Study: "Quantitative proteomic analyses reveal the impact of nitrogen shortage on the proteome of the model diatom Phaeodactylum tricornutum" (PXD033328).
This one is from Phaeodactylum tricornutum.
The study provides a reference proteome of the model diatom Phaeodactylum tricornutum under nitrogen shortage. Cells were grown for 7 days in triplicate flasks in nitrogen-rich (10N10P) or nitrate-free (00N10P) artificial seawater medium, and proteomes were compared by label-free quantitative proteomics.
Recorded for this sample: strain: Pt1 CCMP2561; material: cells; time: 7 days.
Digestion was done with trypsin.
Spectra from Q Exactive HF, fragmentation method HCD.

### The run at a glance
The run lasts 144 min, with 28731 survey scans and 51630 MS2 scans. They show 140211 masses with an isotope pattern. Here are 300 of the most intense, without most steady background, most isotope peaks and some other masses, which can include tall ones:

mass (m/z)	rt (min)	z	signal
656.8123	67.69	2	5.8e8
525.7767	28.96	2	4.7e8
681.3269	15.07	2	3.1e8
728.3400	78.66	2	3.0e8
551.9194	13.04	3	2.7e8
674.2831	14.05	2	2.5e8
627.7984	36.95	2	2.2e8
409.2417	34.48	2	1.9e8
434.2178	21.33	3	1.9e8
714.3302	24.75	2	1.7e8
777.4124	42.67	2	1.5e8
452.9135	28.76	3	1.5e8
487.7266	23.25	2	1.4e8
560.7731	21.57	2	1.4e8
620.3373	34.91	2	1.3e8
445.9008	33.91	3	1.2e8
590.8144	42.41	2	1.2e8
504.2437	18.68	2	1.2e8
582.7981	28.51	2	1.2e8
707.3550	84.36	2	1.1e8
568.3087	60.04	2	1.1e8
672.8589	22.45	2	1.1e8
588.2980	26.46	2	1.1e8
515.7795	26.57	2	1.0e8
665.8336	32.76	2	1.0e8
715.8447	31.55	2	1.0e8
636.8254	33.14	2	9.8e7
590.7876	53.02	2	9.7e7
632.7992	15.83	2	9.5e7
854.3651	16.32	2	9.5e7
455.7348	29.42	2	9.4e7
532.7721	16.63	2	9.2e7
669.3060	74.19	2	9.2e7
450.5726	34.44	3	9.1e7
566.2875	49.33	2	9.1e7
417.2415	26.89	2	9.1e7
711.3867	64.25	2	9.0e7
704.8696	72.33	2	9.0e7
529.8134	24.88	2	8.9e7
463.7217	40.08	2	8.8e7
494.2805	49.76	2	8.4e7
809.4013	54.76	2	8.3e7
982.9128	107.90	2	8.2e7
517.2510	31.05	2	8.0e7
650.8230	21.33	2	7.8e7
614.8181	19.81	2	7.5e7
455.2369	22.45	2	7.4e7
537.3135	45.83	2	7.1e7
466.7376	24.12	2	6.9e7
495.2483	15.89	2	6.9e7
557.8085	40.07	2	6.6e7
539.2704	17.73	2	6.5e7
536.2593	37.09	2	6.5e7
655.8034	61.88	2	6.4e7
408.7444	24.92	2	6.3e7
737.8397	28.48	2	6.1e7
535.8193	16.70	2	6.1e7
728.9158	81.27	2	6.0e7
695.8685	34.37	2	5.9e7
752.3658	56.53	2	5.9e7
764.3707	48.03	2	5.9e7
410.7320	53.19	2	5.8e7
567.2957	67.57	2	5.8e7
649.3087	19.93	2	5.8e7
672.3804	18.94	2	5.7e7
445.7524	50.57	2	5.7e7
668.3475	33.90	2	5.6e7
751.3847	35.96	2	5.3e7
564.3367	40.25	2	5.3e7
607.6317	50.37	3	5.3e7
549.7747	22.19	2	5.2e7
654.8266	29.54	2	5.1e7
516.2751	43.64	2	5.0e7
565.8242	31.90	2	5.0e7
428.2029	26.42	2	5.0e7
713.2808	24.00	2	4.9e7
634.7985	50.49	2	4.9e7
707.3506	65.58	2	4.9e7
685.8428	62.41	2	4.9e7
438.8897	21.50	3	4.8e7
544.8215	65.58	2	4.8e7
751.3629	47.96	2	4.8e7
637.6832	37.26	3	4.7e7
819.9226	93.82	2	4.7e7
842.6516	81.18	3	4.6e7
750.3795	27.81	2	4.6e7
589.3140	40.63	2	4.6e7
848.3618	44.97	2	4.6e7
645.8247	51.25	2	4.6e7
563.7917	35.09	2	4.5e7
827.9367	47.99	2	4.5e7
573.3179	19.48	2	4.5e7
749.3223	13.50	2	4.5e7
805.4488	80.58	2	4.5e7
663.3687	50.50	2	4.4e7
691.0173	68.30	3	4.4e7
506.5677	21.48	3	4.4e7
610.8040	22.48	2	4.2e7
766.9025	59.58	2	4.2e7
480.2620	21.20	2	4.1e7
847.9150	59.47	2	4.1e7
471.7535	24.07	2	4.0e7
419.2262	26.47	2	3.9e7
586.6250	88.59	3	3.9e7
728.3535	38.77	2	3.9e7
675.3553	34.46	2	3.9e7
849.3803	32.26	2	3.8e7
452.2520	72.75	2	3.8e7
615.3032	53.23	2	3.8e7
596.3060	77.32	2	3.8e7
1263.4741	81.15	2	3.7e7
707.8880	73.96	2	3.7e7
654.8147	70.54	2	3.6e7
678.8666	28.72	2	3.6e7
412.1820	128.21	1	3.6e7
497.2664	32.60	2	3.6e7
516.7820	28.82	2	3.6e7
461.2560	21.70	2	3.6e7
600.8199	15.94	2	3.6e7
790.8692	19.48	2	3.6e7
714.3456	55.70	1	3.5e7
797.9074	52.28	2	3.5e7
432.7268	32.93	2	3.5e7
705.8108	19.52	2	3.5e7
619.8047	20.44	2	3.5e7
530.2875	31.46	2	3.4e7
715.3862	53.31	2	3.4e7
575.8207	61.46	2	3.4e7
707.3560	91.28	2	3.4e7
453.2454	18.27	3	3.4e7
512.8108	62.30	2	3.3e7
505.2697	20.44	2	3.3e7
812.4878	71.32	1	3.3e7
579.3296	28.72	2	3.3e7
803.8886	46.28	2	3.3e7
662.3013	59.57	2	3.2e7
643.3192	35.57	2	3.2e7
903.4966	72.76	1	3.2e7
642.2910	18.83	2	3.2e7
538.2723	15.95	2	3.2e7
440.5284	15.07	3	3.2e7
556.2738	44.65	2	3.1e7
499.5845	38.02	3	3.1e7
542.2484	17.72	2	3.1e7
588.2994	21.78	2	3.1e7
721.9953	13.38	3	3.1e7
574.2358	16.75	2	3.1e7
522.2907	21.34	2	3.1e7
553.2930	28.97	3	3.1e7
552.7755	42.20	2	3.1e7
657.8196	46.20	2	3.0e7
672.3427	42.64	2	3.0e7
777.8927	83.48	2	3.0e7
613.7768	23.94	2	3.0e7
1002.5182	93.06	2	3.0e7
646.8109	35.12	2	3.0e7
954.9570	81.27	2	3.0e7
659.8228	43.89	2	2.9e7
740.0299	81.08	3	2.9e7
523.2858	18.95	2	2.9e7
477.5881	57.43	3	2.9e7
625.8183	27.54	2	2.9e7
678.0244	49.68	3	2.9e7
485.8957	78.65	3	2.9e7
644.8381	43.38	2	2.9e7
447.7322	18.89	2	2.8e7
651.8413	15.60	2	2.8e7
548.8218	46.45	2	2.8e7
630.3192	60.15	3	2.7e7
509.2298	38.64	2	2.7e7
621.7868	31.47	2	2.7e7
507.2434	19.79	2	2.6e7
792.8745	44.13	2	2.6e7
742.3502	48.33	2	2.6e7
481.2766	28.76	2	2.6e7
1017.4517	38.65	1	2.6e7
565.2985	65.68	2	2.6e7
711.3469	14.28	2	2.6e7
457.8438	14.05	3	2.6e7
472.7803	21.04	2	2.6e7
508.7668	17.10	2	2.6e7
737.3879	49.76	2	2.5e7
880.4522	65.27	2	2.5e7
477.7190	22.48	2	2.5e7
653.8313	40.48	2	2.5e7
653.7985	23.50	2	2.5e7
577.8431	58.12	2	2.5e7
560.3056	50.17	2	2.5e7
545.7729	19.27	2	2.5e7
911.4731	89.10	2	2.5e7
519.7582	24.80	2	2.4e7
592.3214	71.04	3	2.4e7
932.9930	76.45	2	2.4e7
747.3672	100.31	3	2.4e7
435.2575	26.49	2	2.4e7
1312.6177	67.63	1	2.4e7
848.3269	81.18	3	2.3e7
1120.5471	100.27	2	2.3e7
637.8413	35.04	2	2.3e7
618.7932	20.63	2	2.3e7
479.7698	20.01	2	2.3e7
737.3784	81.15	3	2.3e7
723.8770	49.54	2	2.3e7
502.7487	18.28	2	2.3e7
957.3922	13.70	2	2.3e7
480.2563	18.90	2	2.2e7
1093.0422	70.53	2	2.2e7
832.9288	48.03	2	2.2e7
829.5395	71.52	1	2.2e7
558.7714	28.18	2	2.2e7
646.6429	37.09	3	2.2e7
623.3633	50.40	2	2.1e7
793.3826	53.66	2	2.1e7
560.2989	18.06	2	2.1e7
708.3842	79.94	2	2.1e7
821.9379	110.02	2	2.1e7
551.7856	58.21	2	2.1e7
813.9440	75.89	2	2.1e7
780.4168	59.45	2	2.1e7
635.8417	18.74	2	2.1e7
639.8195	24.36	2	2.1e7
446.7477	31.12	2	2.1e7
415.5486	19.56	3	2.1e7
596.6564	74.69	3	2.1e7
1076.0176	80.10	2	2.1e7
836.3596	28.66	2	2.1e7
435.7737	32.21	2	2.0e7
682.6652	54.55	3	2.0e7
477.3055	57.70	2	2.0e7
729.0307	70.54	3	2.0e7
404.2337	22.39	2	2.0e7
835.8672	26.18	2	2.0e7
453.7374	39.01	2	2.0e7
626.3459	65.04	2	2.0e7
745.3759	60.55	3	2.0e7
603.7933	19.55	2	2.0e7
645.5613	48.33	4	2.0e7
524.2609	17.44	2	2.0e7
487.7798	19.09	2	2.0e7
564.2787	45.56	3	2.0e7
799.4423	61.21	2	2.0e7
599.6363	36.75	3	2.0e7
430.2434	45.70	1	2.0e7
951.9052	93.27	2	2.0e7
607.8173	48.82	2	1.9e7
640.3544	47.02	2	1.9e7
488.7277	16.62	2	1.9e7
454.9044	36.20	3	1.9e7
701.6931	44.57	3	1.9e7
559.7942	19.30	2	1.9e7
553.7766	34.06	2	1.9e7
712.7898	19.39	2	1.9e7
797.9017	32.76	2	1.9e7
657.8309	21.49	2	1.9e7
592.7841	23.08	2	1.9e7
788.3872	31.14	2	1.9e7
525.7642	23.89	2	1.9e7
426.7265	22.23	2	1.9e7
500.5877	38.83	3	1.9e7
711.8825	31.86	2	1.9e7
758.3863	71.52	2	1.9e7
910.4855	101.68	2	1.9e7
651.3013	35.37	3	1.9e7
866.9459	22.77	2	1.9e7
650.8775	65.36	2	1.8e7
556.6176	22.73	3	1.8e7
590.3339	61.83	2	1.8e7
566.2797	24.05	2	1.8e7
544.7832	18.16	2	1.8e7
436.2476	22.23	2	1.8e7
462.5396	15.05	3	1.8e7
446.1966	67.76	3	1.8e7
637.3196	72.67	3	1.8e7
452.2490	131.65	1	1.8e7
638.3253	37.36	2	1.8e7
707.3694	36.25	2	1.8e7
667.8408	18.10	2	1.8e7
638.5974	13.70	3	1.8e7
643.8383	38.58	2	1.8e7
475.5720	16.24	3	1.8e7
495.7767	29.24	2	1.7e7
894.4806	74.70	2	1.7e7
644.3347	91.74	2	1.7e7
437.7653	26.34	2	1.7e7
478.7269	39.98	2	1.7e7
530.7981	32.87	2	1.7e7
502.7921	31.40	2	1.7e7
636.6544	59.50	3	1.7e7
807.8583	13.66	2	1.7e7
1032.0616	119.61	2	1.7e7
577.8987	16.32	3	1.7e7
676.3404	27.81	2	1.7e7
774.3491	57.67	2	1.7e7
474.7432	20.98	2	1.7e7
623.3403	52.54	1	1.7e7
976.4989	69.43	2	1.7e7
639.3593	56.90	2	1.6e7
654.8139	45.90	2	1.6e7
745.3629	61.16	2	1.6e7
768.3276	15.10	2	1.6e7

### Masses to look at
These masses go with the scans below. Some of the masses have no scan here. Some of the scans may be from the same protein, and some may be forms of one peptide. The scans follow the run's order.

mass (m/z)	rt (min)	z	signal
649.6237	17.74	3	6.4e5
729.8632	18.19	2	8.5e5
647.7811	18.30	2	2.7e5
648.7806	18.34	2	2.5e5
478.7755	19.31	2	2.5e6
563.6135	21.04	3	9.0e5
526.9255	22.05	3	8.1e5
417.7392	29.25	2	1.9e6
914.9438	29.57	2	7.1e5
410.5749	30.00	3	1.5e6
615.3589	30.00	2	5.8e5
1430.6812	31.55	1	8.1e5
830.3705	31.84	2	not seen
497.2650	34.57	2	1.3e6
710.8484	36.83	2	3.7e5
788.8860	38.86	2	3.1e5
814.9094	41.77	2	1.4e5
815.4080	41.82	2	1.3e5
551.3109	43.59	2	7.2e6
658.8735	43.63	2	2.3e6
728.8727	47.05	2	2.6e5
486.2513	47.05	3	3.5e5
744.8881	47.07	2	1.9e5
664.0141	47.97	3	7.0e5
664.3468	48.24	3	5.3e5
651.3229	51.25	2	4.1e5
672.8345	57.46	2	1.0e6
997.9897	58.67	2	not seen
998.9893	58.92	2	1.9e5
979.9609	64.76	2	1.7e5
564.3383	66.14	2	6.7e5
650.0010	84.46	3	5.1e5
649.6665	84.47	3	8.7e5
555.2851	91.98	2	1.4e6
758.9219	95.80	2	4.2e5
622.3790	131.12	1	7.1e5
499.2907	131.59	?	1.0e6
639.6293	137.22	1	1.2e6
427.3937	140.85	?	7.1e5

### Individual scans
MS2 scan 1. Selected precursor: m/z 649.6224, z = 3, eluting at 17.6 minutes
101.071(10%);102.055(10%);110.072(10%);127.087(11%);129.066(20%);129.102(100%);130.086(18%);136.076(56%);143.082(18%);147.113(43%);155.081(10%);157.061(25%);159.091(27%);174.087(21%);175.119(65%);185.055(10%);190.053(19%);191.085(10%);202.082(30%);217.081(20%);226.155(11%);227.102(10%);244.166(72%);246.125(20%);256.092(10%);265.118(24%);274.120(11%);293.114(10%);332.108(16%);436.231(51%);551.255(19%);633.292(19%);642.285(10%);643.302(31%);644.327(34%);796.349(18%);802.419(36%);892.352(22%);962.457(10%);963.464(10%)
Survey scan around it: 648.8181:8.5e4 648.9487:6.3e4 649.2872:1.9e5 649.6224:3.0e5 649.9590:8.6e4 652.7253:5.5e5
Ions assigned: y(1) = 175.119, immonium Y = 136.076, y(12)++ = 643.302, a(1) = 101.071, immonium E = 102.055
First choice: QSAAMGDSADEMSKAGYAR selected as M+1
Match probability: 45%
Not ruled out: IC[Carbamidomethyl]VSESSTDNVDTSSAFK (10%); something else (45%)
The fragments do not clearly separate these candidates.
Source protein: GrpE protein, HSP90 cofactor, chloroplast targeted (GrpE, B7S4A8), if the peptide is right

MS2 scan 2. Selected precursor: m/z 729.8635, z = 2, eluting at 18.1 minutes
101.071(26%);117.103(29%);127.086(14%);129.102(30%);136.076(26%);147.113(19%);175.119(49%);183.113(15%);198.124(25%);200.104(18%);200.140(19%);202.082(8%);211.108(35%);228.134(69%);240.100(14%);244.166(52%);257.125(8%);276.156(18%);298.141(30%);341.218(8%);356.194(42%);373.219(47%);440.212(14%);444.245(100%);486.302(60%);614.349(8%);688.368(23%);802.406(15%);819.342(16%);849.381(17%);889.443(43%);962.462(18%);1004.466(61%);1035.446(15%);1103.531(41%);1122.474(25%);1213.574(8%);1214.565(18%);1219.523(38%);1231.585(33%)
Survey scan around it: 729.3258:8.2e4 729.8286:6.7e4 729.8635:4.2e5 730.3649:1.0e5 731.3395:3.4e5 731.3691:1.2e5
Ions assigned: b(2) = 228.134, y(9) = 1004.466, y(4) = 486.302, y(1) = 175.119, y(3) = 373.219, y(8) = 889.443, b(3) = 356.194, y(10) = 1103.531, b(2)-NH3 = 211.108, y(11) = 1231.585, immonium Q = 101.071, y(6) = 688.368, a(2) = 200.140, y(11)-NH3 = 1214.565, y(7) = 802.406, int SN = 202.082, int QQ = 257.125, y(11)-H2O = 1213.574
First choice: VQQVDSNSDLPTR
Match probability: 99%
Source protein: WW domain-containing protein (PHATRDRAFT_47710, B7G4M2)

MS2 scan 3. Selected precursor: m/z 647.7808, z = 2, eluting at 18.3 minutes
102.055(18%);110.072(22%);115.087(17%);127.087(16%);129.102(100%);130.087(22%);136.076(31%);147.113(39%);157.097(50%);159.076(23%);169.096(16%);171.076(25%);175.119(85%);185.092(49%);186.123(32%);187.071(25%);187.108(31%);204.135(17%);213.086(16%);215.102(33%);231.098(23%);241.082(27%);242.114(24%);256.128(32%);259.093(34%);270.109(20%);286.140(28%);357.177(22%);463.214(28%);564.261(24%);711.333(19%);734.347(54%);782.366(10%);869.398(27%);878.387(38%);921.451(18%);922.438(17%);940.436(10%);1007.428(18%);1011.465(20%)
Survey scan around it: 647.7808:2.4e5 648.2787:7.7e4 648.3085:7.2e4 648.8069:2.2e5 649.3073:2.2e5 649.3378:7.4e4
Ions assigned: y(1) = 175.119, y(6) = 734.347, b(2) = 187.071, int GSP = 242.114, a(2) = 159.076, b(3)-H2O = 270.109, immonium E = 102.055
First choice: GETEGSPEFADR
Match probability: 90%
Source protein: Glycosyl transferase CAP10 domain-containing protein (PHATRDRAFT_44629, B7FUQ9)

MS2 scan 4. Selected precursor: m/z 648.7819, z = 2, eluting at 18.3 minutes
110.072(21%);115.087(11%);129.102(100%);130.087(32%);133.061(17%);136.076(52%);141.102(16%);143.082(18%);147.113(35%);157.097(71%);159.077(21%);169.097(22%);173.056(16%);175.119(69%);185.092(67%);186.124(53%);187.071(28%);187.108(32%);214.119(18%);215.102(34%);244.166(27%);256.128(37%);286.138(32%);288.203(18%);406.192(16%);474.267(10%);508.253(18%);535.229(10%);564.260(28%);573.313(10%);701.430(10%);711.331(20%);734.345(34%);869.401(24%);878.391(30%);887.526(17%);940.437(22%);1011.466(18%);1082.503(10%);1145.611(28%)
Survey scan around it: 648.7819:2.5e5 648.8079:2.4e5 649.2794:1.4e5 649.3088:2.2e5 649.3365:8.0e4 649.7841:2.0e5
Ions assigned: y(1) = 175.119, y(6) = 734.345, y(8) = 878.391, b(2) = 187.071, a(2) = 159.077, y(4) = 508.253
First choice: GETEGSPEFADR selected as M+2
Match probability: 70%
Not ruled out: something else (30%)
Source protein: Glycosyl transferase CAP10 domain-containing protein (PHATRDRAFT_44629, B7FUQ9), if the peptide is right

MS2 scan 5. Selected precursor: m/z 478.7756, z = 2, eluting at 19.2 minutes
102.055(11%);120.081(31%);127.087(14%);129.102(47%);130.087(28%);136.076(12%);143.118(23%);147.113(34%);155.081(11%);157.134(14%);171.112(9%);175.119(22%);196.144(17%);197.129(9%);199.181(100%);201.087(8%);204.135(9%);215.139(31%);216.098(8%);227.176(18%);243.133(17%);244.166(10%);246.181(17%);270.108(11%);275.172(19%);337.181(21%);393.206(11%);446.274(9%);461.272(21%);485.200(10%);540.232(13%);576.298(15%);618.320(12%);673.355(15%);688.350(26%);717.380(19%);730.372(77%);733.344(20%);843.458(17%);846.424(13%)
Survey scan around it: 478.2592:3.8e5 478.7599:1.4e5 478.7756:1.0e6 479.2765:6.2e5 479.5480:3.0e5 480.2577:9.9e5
Ions assigned: a(2) = 199.181, y(7) = 730.372, y(1)-H2O = 129.102, y(1) = 147.113, y(1)-NH3 = 130.087, int LG-CO = 143.118, y(4) = 461.272, y(6)++ = 337.181, b(2) = 227.176, y(8) = 843.458, y(2) = 246.181, y(5) = 576.298, y(6) = 673.355, int GP-CO = 127.087, int GP = 155.081, int GPD = 270.108, int LG = 171.112, int SQ = 216.098
First choice: ILGPDSQVK
Match probability: 99%
Source protein: Phospholipid scramblase (PTTT1_LOCUS17920, A0A8J9X342)

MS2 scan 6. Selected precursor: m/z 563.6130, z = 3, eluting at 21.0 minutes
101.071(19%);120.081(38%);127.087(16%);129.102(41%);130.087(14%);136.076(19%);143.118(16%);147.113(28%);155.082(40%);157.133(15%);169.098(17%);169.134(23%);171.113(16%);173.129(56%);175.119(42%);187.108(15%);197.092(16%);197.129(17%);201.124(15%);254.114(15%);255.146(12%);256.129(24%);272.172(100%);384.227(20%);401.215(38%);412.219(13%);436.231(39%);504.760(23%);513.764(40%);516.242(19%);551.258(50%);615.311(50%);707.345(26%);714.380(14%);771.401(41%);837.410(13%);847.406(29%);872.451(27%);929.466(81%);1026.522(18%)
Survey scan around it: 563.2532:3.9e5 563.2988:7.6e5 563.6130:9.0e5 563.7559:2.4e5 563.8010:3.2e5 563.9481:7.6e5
Ions assigned: y(1)-H2O = 129.102, immonium F = 120.081, y(1) = 147.113, b(4) = 384.227, immonium Q = 101.071, y(9)-H2O++ = 516.242, y(2)-NH3 = 201.124, a(2) = 157.133, y(1)-NH3 = 130.087, y(7) = 837.410
First choice: LAQAAANDPSFQEQAK
Match probability: 60%
Not ruled out: something else (40%)
Source protein: Uncharacterized protein (PHATRDRAFT_46281, B7G0P6), if the peptide is right
Another precursor seems to contribute: VPGTGVVDEPR [z=2] - y(1) = 175.119, b(2) = 197.129, y(2) = 272.172, y(3) = 401.215, b(5) = 412.219, y(5) = 615.311, y(6) = 714.380, y(7) = 771.401, y(8) = 872.451, y(9) = 929.466, y(10) = 1026.522

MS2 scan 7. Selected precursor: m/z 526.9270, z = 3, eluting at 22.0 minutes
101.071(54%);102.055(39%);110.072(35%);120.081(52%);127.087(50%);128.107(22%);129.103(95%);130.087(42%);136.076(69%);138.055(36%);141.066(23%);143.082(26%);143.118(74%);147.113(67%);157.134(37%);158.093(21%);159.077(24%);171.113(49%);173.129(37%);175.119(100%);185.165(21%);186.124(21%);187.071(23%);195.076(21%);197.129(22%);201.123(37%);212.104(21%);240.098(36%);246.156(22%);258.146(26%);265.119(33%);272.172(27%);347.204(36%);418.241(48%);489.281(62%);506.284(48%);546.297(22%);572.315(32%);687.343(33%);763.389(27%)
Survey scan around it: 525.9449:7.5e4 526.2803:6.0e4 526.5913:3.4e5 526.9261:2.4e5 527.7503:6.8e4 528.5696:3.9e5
Ions assigned: y(1) = 175.119, y(5) = 489.281, immonium Q = 101.071, y(4) = 418.241, immonium E = 102.055, b(2) = 201.123, a(2) = 173.129, y(3) = 347.204, y(7)-CH4SO = 687.343, y(6)-CH4SO = 572.315, y(2) = 246.156, y(1)-NH3 = 158.093
First choice: VTQQELQDM[Oxidation]AATAR selected as M+1
Match probability: 90%
Source protein: Uncharacterized protein (PHATRDRAFT_46281, B7G0P6)

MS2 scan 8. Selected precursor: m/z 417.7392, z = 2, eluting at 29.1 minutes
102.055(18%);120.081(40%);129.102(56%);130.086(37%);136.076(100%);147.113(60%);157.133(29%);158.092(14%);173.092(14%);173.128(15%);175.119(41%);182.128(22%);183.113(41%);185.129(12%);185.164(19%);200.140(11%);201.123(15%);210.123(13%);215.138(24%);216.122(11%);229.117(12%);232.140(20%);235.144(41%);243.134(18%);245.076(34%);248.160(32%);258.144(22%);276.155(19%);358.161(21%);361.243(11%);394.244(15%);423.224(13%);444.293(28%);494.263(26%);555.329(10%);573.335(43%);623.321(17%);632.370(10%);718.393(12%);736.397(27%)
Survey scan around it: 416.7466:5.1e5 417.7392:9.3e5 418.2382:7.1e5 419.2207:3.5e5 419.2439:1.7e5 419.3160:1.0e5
Ions assigned: y(1) = 147.113, y(1)-H2O = 129.102, immonium F = 120.081, y(1)-NH3 = 130.086, y(4) = 494.263, y(2)-H2O = 258.144, y(2) = 276.155, immonium E = 102.055, b(4)-H2O = 394.244, b(2)-H2O = 210.123, y(3) = 423.224, a(2) = 200.140
First choice: QVIAFEK
Match probability: 98%
Source protein: Uncharacterized protein (PHATRDRAFT_46281, B7G0P6)

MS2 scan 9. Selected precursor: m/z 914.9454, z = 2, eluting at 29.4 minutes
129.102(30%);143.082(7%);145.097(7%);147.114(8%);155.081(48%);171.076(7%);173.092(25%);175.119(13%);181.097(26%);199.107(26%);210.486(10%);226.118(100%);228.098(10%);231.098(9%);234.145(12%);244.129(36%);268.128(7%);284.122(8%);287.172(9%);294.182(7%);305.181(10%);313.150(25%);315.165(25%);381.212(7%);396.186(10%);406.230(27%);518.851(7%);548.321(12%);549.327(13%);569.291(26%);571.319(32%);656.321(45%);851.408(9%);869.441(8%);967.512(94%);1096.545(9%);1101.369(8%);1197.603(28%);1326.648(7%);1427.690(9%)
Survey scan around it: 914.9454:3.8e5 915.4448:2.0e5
Ions assigned: b(3)-H2O = 226.118, y(9) = 967.512, b(2)-H2O = 155.081, y(6) = 656.321, b(3) = 244.129, y(1)-H2O = 129.102, y(11) = 1197.603, y(4) = 406.230, y(5) = 569.291, int PT-H2O = 181.097, int PT = 199.107, b(4) = 315.165, b(2) = 173.092, y(2) = 234.145, y(3) = 305.181, y(13) = 1427.690, y(3)-H2O = 287.172, int TE = 231.098, y(10) = 1096.545, y(1) = 147.114, int AA = 143.082, a(2) = 145.097, y(12) = 1326.648
First choice: ATAASTETEPTLSYTASK
Match probability: 99%
Source protein: Ribosomal protein L46 N-terminal domain-containing protein (PTTT1_LOCUS40900, A0A8J9X747)

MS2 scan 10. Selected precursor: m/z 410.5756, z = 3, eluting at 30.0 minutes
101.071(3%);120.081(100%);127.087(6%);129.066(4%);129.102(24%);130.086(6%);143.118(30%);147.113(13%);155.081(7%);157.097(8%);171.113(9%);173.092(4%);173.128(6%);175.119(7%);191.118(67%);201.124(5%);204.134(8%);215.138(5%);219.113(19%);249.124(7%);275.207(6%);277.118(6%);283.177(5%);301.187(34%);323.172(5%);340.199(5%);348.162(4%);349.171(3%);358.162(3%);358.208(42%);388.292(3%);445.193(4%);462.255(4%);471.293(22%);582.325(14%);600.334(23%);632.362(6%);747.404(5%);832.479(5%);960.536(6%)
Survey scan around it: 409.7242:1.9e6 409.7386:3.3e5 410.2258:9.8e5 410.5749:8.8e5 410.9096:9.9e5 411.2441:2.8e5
Ions assigned: a(2) = 143.118, y(1)-H2O = 129.102, y(1) = 147.113, b(2) = 171.113, y(5) = 632.362, y(1)-NH3 = 130.086, y(9) = 960.536, y(2) = 275.207, y(7) = 832.479, y(3) = 388.292
First choice: AVVGASLEDIKK
Match probability: 99%
Source protein: Large ribosomal subunit protein eL24-related N-terminal domain-containing protein (PHATRDRAFT_19152, B7FUP5)
Another precursor seems to contribute: AFELGPGK [z=2] - y(2) = 204.134, b(2) = 219.113, y(3) = 301.187, y(4) = 358.208, y(5) = 471.293, y(6) = 600.334, y(7) = 747.404

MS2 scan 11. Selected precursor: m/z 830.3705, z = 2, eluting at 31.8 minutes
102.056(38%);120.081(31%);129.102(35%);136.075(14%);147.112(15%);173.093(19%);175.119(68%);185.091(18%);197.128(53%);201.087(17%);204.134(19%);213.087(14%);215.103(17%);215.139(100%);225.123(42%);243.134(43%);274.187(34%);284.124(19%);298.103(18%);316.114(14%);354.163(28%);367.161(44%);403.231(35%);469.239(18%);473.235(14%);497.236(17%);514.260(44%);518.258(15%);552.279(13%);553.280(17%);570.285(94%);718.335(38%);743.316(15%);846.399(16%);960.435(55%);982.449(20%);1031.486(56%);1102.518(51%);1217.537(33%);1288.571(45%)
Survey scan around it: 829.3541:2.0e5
Ions assigned: a(2) = 215.139, y(1) = 175.119, y(9) = 1031.486, y(8) = 960.435, y(10) = 1102.518, y(12) = 1288.571, b(2) = 243.134, b(2)-H2O = 225.123, y(6) = 718.335, a(1) = 102.056, y(3) = 403.231, y(2) = 274.187, y(11) = 1217.537, b(3)-H2O = 354.163, int EA-CO = 173.093, int EAD-H2O = 298.103, int EA = 201.087, y(7) = 846.399, y(4) = 518.258, int EAD = 316.114
First choice: ELEADAANQAEDEVR
Match probability: 90%
Source protein: GrpE protein, HSP90 cofactor, chloroplast targeted (GrpE, B7S4A8)

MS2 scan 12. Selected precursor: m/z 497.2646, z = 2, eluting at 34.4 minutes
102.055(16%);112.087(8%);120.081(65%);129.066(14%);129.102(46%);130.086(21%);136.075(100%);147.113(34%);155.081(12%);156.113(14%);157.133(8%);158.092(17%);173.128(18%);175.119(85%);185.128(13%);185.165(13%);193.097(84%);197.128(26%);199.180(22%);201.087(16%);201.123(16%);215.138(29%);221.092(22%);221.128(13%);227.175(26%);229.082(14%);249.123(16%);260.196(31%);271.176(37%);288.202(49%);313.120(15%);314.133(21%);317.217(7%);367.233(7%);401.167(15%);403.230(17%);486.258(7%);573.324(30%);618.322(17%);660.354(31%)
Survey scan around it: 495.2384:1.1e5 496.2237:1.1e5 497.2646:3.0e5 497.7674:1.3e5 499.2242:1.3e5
Ions assigned: immonium Y = 136.075, a(2) = 193.097, y(1)-H2O = 129.102, y(1) = 147.113, y(2) = 260.196, y(6) = 660.354, y(5) = 573.324, b(2) = 221.092, int PTD = 314.133, y(1)-NH3 = 130.086, int SPTD = 401.167
First choice: GYISPTDLK
Match probability: 99%
Source protein: EF-hand domain-containing protein (PTTT1_LOCUS12905, A0A8J9SS84)

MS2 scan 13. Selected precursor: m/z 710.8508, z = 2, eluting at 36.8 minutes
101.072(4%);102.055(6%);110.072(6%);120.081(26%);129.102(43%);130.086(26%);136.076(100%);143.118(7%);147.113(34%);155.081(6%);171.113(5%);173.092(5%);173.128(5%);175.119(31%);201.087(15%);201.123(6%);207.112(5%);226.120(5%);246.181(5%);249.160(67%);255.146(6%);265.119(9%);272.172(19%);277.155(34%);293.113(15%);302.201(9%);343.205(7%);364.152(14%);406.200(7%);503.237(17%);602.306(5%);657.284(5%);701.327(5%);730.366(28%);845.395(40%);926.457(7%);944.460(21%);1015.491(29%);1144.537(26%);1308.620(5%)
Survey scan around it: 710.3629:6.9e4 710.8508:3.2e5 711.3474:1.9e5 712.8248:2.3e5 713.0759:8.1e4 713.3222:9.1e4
Ions assigned: immonium Y = 136.076, a(2) = 249.160, y(7) = 845.395, b(2) = 277.155, y(1) = 175.119, y(9) = 1015.491, y(6) = 730.366, y(10) = 1144.537, y(8) = 944.460, y(2) = 272.172, y(4) = 503.237, int EA = 201.087, int YE = 293.113, int YEA = 364.152, int YE-CO = 265.119, y(8)-H2O = 926.457, b(3) = 406.200, int AV-CO = 143.118, y(3) = 343.205, y(2)-NH3 = 255.146, immonium E = 102.055, int AV = 171.113, int EA-CO = 173.092, y(5) = 602.306, immonium Q = 101.072
First choice: LYEAVDQVC[Carbamidomethyl]APR
Match probability: 99%
Source protein: WW domain-containing protein (PHATRDRAFT_47710, B7G4M2)

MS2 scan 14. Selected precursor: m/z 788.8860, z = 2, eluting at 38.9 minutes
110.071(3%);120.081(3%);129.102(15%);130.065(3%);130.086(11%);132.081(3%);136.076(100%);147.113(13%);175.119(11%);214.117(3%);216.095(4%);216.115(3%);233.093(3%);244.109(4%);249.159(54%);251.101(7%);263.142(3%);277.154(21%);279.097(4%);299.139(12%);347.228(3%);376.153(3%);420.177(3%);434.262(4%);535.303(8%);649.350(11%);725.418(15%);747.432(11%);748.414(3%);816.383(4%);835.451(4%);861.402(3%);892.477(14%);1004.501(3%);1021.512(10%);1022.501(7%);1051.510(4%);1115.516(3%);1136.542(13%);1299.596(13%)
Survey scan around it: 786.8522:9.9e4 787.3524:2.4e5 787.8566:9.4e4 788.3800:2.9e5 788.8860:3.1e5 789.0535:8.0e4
Ions assigned: immonium Y = 136.076, a(2) = 249.159, b(2) = 277.154, y(1)-H2O = 129.102, y(9) = 892.477, y(12) = 1299.596, y(1) = 147.113, y(11) = 1136.542, y(1)-NH3 = 130.086, y(6) = 649.350, y(10) = 1021.512, y(5) = 535.303, int YD-CO = 251.101, int YD = 279.097, y(4) = 434.262, int NT = 216.095, y(8) = 835.451, y(7) = 748.414, y(3) = 347.228, int VN = 214.117, y(10)-NH3 = 1004.501
First choice: IYYDEGSVNTSSLK selected as M+1
Match probability: 99%
Source protein: Ribosomal protein L46 N-terminal domain-containing protein (PTTT1_LOCUS40900, A0A8J9X747)

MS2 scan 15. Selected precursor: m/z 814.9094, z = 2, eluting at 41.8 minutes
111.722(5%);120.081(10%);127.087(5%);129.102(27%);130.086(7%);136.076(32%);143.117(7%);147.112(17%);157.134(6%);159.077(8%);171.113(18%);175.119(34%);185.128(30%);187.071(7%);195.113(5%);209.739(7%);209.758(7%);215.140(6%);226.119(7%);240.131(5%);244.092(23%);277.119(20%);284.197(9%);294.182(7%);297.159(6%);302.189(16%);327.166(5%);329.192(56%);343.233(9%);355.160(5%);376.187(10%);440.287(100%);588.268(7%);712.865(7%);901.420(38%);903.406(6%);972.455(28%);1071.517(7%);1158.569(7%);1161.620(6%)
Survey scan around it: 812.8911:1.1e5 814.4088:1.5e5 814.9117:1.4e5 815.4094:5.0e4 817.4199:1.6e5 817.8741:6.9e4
Ions assigned: y(3) = 329.192, y(8) = 901.420, y(1) = 175.119, b(2) = 185.128, y(9) = 972.455, b(3) = 284.197, y(10) = 1071.517, a(2) = 157.134
First choice: LAVADSVAPTC[Carbamidomethyl]VDGPR selected as M+1
Match probability: 99%
Source protein: Glycosyl transferase CAP10 domain-containing protein (PHATRDRAFT_44629, B7FUQ9)

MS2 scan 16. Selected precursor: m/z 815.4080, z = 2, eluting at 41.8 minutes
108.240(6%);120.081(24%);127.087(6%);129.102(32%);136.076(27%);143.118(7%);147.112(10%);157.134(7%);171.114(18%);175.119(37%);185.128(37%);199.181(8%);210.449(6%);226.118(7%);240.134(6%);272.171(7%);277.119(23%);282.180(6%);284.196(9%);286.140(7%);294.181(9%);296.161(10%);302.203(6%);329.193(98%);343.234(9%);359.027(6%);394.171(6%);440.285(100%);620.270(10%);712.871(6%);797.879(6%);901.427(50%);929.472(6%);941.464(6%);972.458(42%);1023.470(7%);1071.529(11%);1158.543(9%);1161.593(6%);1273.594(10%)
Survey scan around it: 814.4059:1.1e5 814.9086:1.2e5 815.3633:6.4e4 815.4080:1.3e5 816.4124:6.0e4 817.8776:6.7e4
Ions assigned: y(3) = 329.193, y(8) = 901.427, y(9) = 972.458, y(1) = 175.119, b(2) = 185.128, int AV = 171.114, y(10) = 1071.529, y(12) = 1273.594, y(11) = 1158.543, b(3) = 284.196, int AV-CO = 143.118, y(2) = 272.171, int VAD = 286.140, a(2) = 157.134
First choice: LAVADSVAPTC[Carbamidomethyl]VDGPR selected as M+2
Match probability: 99%
Source protein: Glycosyl transferase CAP10 domain-containing protein (PHATRDRAFT_44629, B7FUQ9)

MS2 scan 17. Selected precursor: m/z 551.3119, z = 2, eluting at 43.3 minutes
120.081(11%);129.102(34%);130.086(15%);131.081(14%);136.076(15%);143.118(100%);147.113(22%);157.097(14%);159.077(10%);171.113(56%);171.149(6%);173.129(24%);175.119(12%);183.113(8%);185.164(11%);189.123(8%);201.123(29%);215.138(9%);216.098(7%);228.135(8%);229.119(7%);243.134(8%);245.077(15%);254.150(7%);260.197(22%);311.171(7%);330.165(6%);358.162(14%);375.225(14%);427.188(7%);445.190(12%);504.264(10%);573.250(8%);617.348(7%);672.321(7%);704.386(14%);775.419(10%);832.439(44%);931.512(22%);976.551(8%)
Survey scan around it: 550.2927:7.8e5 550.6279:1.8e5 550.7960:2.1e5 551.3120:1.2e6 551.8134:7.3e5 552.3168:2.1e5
Relative to scan 10, this peptide measures about 128.10 Da lighter. Shared peaks include that scan's b(2) and y(1). Moved by the same mass: that scan's y(3) to 260.197 (y(2) here), y(5) to 504.264 (y(4) here), y(7) to 704.386 (y(6) here), y(9) to 832.439 (y(8) here).
Ions assigned: a(2) = 143.118, b(2) = 171.113, y(8) = 832.439, y(1)-H2O = 129.102, int SL = 201.123, int SL-CO = 173.129, y(1) = 147.113, y(2) = 260.197, y(9) = 931.512, int ED = 245.077, y(1)-NH3 = 130.086, int VG = 157.097, y(3) = 375.225, y(6) = 704.386, int AS-CO = 131.081, int LED = 358.162, int SLED = 445.190, y(4) = 504.264, int AS = 159.077, y(7) = 775.419, int LE-CO = 215.138, int VGA = 228.135, int SL-H2O = 183.113, int LE = 243.134, int GAS = 216.098, y(5) = 617.348, int DI = 229.119, int SLE = 330.165
First choice: AVVGASLEDIK
Match probability: 99%
Source protein: Large ribosomal subunit protein eL24-related N-terminal domain-containing protein (PHATRDRAFT_19152, B7FUP5)

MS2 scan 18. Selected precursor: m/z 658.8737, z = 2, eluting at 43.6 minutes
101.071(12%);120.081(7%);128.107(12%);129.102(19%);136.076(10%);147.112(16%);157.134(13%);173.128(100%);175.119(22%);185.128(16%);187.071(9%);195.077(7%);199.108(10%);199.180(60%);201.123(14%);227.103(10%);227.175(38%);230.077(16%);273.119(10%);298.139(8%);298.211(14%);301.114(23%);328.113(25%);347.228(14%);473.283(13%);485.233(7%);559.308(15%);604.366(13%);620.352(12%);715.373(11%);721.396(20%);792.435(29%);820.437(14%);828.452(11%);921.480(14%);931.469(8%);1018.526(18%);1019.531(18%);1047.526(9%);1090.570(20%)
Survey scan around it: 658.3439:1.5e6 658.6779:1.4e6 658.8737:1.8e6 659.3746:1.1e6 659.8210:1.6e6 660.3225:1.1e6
Ions assigned: a(2) = 199.180, b(2) = 227.175, y(11) = 1090.570, y(1)-H2O = 129.102, y(10) = 1019.531, y(1) = 147.112, y(3) = 347.228, y(8) = 820.437, b(3) = 298.211, y(6) = 604.366, immonium Q = 101.071, y(9)-NH3 = 931.469
First choice: LIAAQTDSGLSLK
Match probability: 99%
Source protein: Uncharacterized protein (PHATRDRAFT_46281, B7G0P6)

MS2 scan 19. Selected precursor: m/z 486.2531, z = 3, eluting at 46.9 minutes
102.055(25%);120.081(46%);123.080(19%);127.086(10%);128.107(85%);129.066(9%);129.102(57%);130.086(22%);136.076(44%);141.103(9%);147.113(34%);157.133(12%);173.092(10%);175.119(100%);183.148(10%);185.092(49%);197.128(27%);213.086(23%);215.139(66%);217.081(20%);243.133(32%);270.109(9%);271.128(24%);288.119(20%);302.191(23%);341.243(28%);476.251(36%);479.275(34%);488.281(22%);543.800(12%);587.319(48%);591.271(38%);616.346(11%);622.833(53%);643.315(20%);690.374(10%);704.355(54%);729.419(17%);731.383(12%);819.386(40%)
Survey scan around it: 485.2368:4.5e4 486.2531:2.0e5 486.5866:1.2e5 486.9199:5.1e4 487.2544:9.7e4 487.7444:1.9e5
Ions assigned: y(1) = 175.119, y(11)++ = 622.833, a(2) = 185.092, y(10)++ = 587.319, y(8)++ = 479.275, immonium E = 102.055, b(2) = 213.086, int ASE = 288.119, y(5)-NH3 = 643.315, y(9)++ = 543.800, int ASE-H2O = 270.109
First choice: DPASEALLEAERR
Match probability: 90%
Source protein: Uncharacterized protein (PHATRDRAFT_46281, B7G0P6)

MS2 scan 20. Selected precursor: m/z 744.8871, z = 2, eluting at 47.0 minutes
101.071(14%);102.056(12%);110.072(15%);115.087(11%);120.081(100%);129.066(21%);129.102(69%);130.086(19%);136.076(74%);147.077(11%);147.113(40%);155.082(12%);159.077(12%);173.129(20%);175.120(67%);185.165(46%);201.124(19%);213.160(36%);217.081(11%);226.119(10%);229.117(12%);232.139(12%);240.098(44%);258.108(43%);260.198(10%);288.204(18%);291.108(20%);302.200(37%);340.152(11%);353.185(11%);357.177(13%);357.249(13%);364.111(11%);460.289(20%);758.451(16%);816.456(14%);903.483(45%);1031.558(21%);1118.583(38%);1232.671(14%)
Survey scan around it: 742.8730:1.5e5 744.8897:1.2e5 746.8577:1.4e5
Ions assigned: y(1) = 175.120, y(9) = 903.483, b(2)-H2O = 240.098, b(2) = 258.108, y(11) = 1118.583, y(10) = 1031.558, y(4) = 460.289, y(8) = 816.456, immonium Q = 101.071, int GLAD = 357.177, a(1) = 102.056, b(3)-H2O = 353.185
First choice: EQLSQSGLADIATR
Match probability: 99%
Source protein: Uncharacterized protein (PTTT1_LOCUS29004, A0A8J9T833)

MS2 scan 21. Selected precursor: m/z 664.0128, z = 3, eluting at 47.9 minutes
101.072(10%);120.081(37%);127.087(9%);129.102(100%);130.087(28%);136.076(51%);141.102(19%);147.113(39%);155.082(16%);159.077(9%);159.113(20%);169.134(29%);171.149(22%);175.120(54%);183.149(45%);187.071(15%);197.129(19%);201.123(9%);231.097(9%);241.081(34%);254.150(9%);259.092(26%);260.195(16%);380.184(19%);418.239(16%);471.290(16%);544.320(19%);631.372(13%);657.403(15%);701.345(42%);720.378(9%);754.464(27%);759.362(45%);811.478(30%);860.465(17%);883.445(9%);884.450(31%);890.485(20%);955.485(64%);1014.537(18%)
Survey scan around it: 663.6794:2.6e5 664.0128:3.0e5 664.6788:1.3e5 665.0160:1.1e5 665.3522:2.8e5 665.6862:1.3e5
Ions assigned: y(1)-H2O = 129.102, b(6) = 701.345, y(1) = 147.113, y(1)-NH3 = 130.087, y(7) = 860.465, y(2) = 260.195, y(5) = 631.372, immonium Q = 101.072
First choice: IKTDDQPIAM[Oxidation]TQEELLK selected as M+1
Match probability: 90%
Source protein: Ribosomal protein L46 N-terminal domain-containing protein (PTTT1_LOCUS40900, A0A8J9X747)

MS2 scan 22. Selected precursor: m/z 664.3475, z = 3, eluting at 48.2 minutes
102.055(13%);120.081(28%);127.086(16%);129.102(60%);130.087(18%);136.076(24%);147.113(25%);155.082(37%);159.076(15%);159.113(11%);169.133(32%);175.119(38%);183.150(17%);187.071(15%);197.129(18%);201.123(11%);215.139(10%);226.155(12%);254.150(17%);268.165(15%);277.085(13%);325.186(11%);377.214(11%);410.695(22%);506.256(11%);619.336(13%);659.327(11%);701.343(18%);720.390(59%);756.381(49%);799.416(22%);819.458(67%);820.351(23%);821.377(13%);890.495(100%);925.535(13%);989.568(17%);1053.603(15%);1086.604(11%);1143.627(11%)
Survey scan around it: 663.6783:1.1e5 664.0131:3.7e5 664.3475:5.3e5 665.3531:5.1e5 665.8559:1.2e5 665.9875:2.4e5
Ions assigned: y(1)-H2O = 129.102, y(1) = 147.113, y(1)-NH3 = 130.087, b(6) = 701.343, immonium E = 102.055
First choice: IKTDDQPIAM[Oxidation]TQEELLK selected as M+2
Match probability: 60%
Not ruled out: something else (40%)
Source protein: Ribosomal protein L46 N-terminal domain-containing protein (PTTT1_LOCUS40900, A0A8J9X747), if the peptide is right

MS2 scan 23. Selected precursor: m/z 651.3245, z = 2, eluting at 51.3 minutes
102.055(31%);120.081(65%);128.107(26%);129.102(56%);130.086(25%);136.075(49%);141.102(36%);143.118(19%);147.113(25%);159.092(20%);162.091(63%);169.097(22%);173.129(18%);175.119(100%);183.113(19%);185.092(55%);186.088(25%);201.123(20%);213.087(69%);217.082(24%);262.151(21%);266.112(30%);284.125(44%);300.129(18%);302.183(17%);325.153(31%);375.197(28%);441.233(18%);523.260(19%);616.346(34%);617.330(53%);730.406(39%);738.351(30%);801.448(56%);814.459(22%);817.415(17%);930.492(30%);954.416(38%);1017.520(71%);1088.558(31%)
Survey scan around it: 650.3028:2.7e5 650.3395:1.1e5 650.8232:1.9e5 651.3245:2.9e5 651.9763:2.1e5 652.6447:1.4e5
Ions assigned: y(1) = 175.119, y(9) = 1017.520, b(2) = 213.087, y(7) = 801.448, a(2) = 185.092, y(5) = 617.330, b(3) = 284.125, y(6) = 730.406, int PA-CO = 141.102, immonium E = 102.055, y(10) = 1088.558, y(8) = 930.492, b(3)-H2O = 266.112, y(3) = 375.197, int SE = 217.082, int PA = 169.097
First choice: DPASEALLEAER selected as M+1
Match probability: 99%
Source protein: Uncharacterized protein (PHATRDRAFT_46281, B7G0P6)

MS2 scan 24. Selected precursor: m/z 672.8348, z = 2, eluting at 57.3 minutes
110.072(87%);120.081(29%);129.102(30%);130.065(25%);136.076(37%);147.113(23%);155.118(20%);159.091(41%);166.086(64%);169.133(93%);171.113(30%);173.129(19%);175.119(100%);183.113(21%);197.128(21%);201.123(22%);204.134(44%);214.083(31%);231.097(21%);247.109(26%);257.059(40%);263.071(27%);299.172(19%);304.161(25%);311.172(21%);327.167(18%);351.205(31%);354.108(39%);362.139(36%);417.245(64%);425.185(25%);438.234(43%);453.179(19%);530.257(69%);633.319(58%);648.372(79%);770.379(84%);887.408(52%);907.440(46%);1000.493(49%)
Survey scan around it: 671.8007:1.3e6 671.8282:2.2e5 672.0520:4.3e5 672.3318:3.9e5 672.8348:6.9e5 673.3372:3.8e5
Ions assigned: y(1) = 175.119, y(4) = 530.257, y(7) = 887.408, y(8) = 1000.493, b(3)-H2O = 214.083, y(2) = 304.161, b(4)-H2O = 327.167
First choice: GSSILDLEPEER
Match probability: 90%
Source protein: Iron-sulfur cluster formation ABC transporter ATP-binding subunit (sufC, A0A6B9XU34)

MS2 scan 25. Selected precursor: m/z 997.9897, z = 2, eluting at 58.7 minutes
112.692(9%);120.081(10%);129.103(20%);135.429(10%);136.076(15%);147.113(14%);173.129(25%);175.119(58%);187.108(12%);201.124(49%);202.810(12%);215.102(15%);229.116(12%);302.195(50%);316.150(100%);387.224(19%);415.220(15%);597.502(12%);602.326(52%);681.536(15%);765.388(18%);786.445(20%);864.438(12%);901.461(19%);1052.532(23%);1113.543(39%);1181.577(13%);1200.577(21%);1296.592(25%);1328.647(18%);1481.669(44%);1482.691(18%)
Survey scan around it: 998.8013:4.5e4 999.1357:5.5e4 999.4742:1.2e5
Ions assigned: b(3) = 316.150, y(1) = 175.119, y(5) = 602.326, b(2) = 201.124, y(13) = 1481.669, a(2) = 173.129, y(11) = 1296.592, y(9) = 1052.532, a(4) = 387.224, y(6) = 765.388, int DV = 215.102, immonium Y = 136.076, b(4) = 415.220, y(10) = 1181.577, int DV-CO = 187.108, int LD = 229.116
First choice: SLDVVNADESTVYAVQER
Match probability: 99%
Source protein: Phospholipid scramblase (PTTT1_LOCUS17920, A0A8J9X342)

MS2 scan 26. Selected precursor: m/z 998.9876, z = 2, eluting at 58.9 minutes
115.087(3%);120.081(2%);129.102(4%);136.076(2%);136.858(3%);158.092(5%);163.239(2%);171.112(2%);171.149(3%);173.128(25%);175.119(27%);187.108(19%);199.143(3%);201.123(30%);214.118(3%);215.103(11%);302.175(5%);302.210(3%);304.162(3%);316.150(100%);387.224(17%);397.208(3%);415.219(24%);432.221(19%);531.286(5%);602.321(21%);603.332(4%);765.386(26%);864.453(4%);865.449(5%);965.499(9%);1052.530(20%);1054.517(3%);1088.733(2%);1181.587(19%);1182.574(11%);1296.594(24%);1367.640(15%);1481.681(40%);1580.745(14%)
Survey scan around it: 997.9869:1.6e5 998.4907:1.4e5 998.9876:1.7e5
Ions assigned: b(3) = 316.150, y(13) = 1481.681, b(2) = 201.123, y(1) = 175.119, y(6) = 765.386, a(2) = 173.128, y(11) = 1296.594, b(4) = 415.219, y(5) = 602.321, y(9) = 1052.530, y(3) = 432.221, int DV-CO = 187.108, y(10) = 1181.587, a(4) = 387.224, y(12) = 1367.640, y(14) = 1580.745, int DV = 215.103, y(8) = 965.499, y(4) = 531.286, y(1)-NH3 = 158.092, y(7) M+1 = 865.449, y(7) = 864.453, int VV = 199.143, y(2) = 304.162, b(4)-H2O = 397.208, int VV-CO = 171.149, int VN = 214.118, immonium Y = 136.076, int AV = 171.112
First choice: SLDVVNADESTVYAVQER selected as M+2
Match probability: 99%
Source protein: Phospholipid scramblase (PTTT1_LOCUS17920, A0A8J9X342)

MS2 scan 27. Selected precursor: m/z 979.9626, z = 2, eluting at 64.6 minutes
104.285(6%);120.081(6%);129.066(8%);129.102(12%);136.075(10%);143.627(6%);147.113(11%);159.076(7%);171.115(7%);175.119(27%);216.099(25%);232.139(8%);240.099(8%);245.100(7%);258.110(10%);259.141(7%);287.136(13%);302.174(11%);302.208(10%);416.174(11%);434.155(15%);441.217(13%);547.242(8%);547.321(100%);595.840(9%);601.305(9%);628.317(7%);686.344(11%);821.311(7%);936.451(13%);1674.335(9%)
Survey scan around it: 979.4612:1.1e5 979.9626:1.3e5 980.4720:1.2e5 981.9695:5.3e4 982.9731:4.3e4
Ions assigned: b(3) = 216.099, y(3) = 441.217, b(4) = 287.136, y(1)-H2O = 129.102, int STL = 302.174, y(1) = 147.113, b(5) = 416.174, int GAE = 258.110, int GAE-H2O = 240.099, a(4) = 259.141, b(2) = 159.076, immonium F = 120.081
First choice: SAGAEVEQEESTLSVM[Oxidation]FK selected as M+1
Match probability: 85%
Not ruled out: something else (15%)
Source protein: EF-hand domain-containing protein (PTTT1_LOCUS12905, A0A8J9SS84)

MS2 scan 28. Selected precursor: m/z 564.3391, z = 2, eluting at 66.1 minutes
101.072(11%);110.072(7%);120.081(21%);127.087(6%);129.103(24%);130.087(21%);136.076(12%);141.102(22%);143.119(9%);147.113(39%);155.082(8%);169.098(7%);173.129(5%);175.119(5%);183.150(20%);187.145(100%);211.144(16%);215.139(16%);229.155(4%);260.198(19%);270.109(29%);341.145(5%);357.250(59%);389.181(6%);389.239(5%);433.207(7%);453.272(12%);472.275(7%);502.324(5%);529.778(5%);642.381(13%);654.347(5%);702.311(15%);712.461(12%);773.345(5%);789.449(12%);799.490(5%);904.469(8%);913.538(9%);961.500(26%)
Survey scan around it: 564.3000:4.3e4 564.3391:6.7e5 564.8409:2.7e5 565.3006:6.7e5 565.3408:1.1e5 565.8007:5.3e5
Ions assigned: a(2) = 187.145, y(1) = 147.113, y(1)-H2O = 129.103, y(1)-NH3 = 130.087, y(2) = 260.198, b(2) = 215.139, y(6) = 712.461, int PLLE = 453.272, y(8) = 913.538, y(3) = 389.239, y(4) = 502.324, y(7) = 799.490
First choice: TLNSPLLEIK
Match probability: 99%
Source protein: Iron-sulfur cluster formation ABC transporter ATP-binding subunit (sufC, A0A6B9XU34)
Another precursor seems to contribute: APGDFGLDPLK [z=2] - b(2) = 169.098, b(4) = 341.145, y(3) = 357.250, y(4) = 472.275, y(6) = 642.381, b(8) = 773.345, y(7) = 789.449, y(9) = 961.500

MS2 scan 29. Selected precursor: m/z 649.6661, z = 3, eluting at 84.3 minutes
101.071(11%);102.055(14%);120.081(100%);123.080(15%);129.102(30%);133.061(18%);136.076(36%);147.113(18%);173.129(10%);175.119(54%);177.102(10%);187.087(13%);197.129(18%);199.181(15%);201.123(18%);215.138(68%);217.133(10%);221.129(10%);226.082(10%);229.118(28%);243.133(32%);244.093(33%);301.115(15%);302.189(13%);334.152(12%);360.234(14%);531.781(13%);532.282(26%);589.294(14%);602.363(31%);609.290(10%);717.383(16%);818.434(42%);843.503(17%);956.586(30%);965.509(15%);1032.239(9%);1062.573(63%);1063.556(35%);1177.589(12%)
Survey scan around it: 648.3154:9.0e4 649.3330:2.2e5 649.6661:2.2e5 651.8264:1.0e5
Ions assigned: immonium F = 120.081, a(2) = 215.138, y(1) = 175.119, y(7) = 818.434, int DQ = 244.093, b(2) = 243.133, y(5) = 602.363, int LD = 229.118, y(9)++ M+1 = 532.282, int LD-CO = 201.123, y(6) = 717.383, int DQG = 301.115, y(8) = 965.509, y(3) = 360.234, y(10)++ = 589.294, a(1) = 102.055, y(9)++ = 531.781, y(10) = 1177.589, immonium Q = 101.071
First choice: ELLDQGIDPFTDIEGKR selected as M+1
Match probability: 98%
Source protein: Uncharacterized protein (PHATRDRAFT_46281, B7G0P6)

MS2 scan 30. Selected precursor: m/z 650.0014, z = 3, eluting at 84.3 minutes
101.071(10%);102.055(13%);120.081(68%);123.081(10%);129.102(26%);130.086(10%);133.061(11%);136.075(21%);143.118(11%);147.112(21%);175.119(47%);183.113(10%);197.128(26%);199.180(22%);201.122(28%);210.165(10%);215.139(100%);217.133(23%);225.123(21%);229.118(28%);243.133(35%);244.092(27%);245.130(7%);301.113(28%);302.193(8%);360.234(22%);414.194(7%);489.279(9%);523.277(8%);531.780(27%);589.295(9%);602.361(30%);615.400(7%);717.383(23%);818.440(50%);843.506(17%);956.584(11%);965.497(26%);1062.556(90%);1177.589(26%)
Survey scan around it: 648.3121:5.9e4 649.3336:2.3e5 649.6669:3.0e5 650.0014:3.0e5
Ions assigned: a(2) = 215.139, y(9) = 1062.556, immonium F = 120.081, y(7) = 818.440, y(1) = 175.119, b(2) = 243.133, y(5) = 602.361, int LD = 229.118, int DQG = 301.113, int LD-CO = 201.122, int DQ = 244.092, y(9)++ = 531.780, y(8) = 965.497, y(10) = 1177.589, int PF-CO = 217.133, y(6) = 717.383, y(3) = 360.234, b(2)-H2O = 225.123, a(1) = 102.055, immonium Q = 101.071, y(10)++ = 589.295, y(4) = 489.279, y(9)-NH3++ = 523.277, int LDQG = 414.194, int PF = 245.130
First choice: ELLDQGIDPFTDIEGKR selected as M+2
Match probability: 99%
Source protein: Uncharacterized protein (PHATRDRAFT_46281, B7G0P6)

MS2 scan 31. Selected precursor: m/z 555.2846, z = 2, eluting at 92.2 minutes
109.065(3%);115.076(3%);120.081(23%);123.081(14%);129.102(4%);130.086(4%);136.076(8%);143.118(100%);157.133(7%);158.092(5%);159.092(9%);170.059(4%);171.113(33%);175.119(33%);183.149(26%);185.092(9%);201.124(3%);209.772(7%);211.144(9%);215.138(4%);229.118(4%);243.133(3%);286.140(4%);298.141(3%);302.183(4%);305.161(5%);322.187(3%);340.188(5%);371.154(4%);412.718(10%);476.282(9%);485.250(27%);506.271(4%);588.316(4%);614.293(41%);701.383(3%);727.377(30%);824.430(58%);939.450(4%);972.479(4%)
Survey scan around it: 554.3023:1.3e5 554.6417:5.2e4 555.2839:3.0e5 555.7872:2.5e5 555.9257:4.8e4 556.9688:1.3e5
Ions assigned: a(2) = 143.118, y(6) = 824.430, y(4) = 614.293, b(2) = 171.113, y(1) = 175.119, y(5) = 727.377, y(3) = 485.250, int PL-CO = 183.149, immonium F = 120.081, y(6)++ = 412.718, int PL = 211.144, immonium Y = 136.076, int PLE = 340.188, y(1)-NH3 = 158.092, y(2)-NH3 = 305.161, b(3) = 286.140, int LD = 229.118, int LE-CO = 215.138, y(7) = 939.450, int LE = 243.133, int LD-CO = 201.124, y(2) = 322.187
First choice: GLDPLEYFR
Match probability: 99%
Source protein: Uncharacterized protein (PHATRDRAFT_46281, B7G0P6)

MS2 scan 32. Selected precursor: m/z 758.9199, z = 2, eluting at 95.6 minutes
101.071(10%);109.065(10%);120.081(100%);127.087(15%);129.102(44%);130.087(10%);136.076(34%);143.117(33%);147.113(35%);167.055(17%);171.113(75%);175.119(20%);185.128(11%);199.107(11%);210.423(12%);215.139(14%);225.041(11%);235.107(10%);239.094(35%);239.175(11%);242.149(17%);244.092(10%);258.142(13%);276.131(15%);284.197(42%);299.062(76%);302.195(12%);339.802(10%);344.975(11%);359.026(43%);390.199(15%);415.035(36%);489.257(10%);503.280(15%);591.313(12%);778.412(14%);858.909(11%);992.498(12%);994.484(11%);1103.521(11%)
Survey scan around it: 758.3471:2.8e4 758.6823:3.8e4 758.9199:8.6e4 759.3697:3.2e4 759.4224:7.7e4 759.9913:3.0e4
Ions assigned: immonium F = 120.081, b(2) = 171.113, y(1)-H2O = 129.102, b(3) = 284.197, y(1) = 147.113, a(2) = 143.117, int LQ = 242.149, y(3) = 390.199, y(4) = 503.280, y(6) = 778.412, y(2)-H2O = 258.142, y(8) = 992.498, int AL = 185.128, int QD = 244.092, y(1)-NH3 = 130.087, immonium Q = 101.071
First choice: VALLQDVFQINEK
Match probability: 99%
Source protein: Uncharacterized protein (PHATRDRAFT_46281, B7G0P6)

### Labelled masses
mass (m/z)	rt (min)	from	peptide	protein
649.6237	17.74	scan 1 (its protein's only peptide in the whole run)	QSAAMGDSADEMSKAGYAR selected as M+1 (only a guess)	GrpE, if the peptide is right (rests on one peptide)
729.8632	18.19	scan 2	VQQVDSNSDLPTR	WW domain-containing protein (B7G4M2)
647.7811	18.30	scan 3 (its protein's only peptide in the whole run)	GETEGSPEFADR	Glycosyl transferase CAP10 domain-containing protein (B7FUQ9) (rests on one peptide)
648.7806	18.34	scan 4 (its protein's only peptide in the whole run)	GETEGSPEFADR selected as M+2 (uncertain)	Glycosyl transferase CAP10 domain-containing protein (B7FUQ9), if the peptide is right (rests on one peptide)
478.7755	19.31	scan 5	ILGPDSQVK	Phospholipid scramblase (A0A8J9X342)
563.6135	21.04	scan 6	LAQAAANDPSFQEQAK (uncertain)	Uncharacterized protein (B7G0P6), if the peptide is right
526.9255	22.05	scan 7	VTQQELQDM[Oxidation]AATAR selected as M+1	Uncharacterized protein (B7G0P6)
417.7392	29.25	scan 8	QVIAFEK	Uncharacterized protein (B7G0P6)
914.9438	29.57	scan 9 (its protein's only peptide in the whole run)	ATAASTETEPTLSYTASK	Ribosomal protein L46 N-terminal domain-containing protein (A0A8J9X747) (rests on one peptide)
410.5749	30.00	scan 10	AVVGASLEDIKK	Large ribosomal subunit protein eL24-related N-terminal domain-containing protein (B7FUP5)
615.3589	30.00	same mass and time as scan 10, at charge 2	AVVGASLEDIKK	Large ribosomal subunit protein eL24-related N-terminal domain-containing protein (B7FUP5)
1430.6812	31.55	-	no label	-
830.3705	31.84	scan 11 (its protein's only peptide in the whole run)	ELEADAANQAEDEVR	GrpE (rests on one peptide)
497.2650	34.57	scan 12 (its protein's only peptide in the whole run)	GYISPTDLK	EF-hand domain-containing protein (A0A8J9SS84) (rests on one peptide)
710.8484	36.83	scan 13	LYEAVDQVC[Carbamidomethyl]APR	WW domain-containing protein (B7G4M2)
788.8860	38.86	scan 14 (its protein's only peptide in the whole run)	IYYDEGSVNTSSLK selected as M+1	Ribosomal protein L46 N-terminal domain-containing protein (A0A8J9X747) (rests on one peptide)
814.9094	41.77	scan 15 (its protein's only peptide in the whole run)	LAVADSVAPTC[Carbamidomethyl]VDGPR selected as M+1	Glycosyl transferase CAP10 domain-containing protein (B7FUQ9) (rests on one peptide)
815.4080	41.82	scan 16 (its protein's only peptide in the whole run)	LAVADSVAPTC[Carbamidomethyl]VDGPR selected as M+2	Glycosyl transferase CAP10 domain-containing protein (B7FUQ9) (rests on one peptide)
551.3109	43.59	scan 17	AVVGASLEDIK	Large ribosomal subunit protein eL24-related N-terminal domain-containing protein (B7FUP5)
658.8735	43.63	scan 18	LIAAQTDSGLSLK	Uncharacterized protein (B7G0P6)
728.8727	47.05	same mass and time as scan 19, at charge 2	DPASEALLEAERR	Uncharacterized protein (B7G0P6)
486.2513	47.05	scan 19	DPASEALLEAERR	Uncharacterized protein (B7G0P6)
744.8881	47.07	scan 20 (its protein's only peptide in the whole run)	EQLSQSGLADIATR	Uncharacterized protein (A0A8J9T833) (rests on one peptide)
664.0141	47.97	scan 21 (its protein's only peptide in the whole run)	IKTDDQPIAM[Oxidation]TQEELLK selected as M+1	Ribosomal protein L46 N-terminal domain-containing protein (A0A8J9X747) (rests on one peptide)
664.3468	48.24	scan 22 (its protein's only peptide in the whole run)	IKTDDQPIAM[Oxidation]TQEELLK selected as M+2 (uncertain)	Ribosomal protein L46 N-terminal domain-containing protein (A0A8J9X747), if the peptide is right (rests on one peptide)
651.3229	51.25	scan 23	DPASEALLEAER selected as M+1	Uncharacterized protein (B7G0P6)
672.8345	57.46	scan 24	GSSILDLEPEER	sufC
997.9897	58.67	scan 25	SLDVVNADESTVYAVQER	Phospholipid scramblase (A0A8J9X342)
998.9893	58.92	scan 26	SLDVVNADESTVYAVQER selected as M+2	Phospholipid scramblase (A0A8J9X342)
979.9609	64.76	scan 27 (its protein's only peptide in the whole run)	SAGAEVEQEESTLSVM[Oxidation]FK selected as M+1	EF-hand domain-containing protein (A0A8J9SS84) (rests on one peptide)
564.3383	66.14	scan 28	TLNSPLLEIK	sufC
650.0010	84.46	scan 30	ELLDQGIDPFTDIEGKR selected as M+2	Uncharacterized protein (B7G0P6)
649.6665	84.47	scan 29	ELLDQGIDPFTDIEGKR selected as M+1	Uncharacterized protein (B7G0P6)
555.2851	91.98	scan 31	GLDPLEYFR	Uncharacterized protein (B7G0P6)
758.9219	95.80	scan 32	VALLQDVFQINEK	Uncharacterized protein (B7G0P6)
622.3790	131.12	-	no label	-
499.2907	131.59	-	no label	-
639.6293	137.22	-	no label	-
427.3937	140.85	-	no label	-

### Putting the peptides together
- Scans 2 and 13: 2 peptides of WW domain-containing protein (PHATRDRAFT_47710, B7G4M2). These scans cover residues 147-158 and 502-514 of its 1041 residues.
- Scans 3, 15 and 16: 2 peptides of Glycosyl transferase CAP10 domain-containing protein (PHATRDRAFT_44629, B7FUQ9). These scans cover residues 142-153 and 221-236 of its 475 residues. Scan 4 may belong here too.
- Scans 5, 25 and 26: 2 peptides of Phospholipid scramblase (PTTT1_LOCUS17920, A0A8J9X342). These scans cover residues 75-92 and 130-138 of its 271 residues.
- Scans 7, 8, 18, 19, 23, 29, 30, 31 and 32: 8 peptides of Uncharacterized protein (PHATRDRAFT_46281, B7G0P6). These scans cover residues 170-182, 186-199, 238-261, 311-319, 692-704 and 804-816 of its 942 residues. Scan 6 may belong here too.
- Scans 9, 14 and 21: 3 peptides of Ribosomal protein L46 N-terminal domain-containing protein (PTTT1_LOCUS40900, A0A8J9X747). These scans cover residues 41-58, 167-183 and 290-303 of its 335 residues. Scan 22 may belong here too.
- Scans 10 and 17: 2 peptides of Large ribosomal subunit protein eL24-related N-terminal domain-containing protein (PHATRDRAFT_19152, B7FUP5). These scans cover residues 83-94 of its 157 residues.
- Scans 12 and 27: 2 peptides of EF-hand domain-containing protein (PTTT1_LOCUS12905, A0A8J9SS84). These scans cover residues 8-25 and 33-41 of its 124 residues.
- Scans 24 and 28: 2 peptides of Iron-sulfur cluster formation ABC transporter ATP-binding subunit (sufC, A0A6B9XU34). These scans cover residues 2-11 and 70-81 of its 252 residues.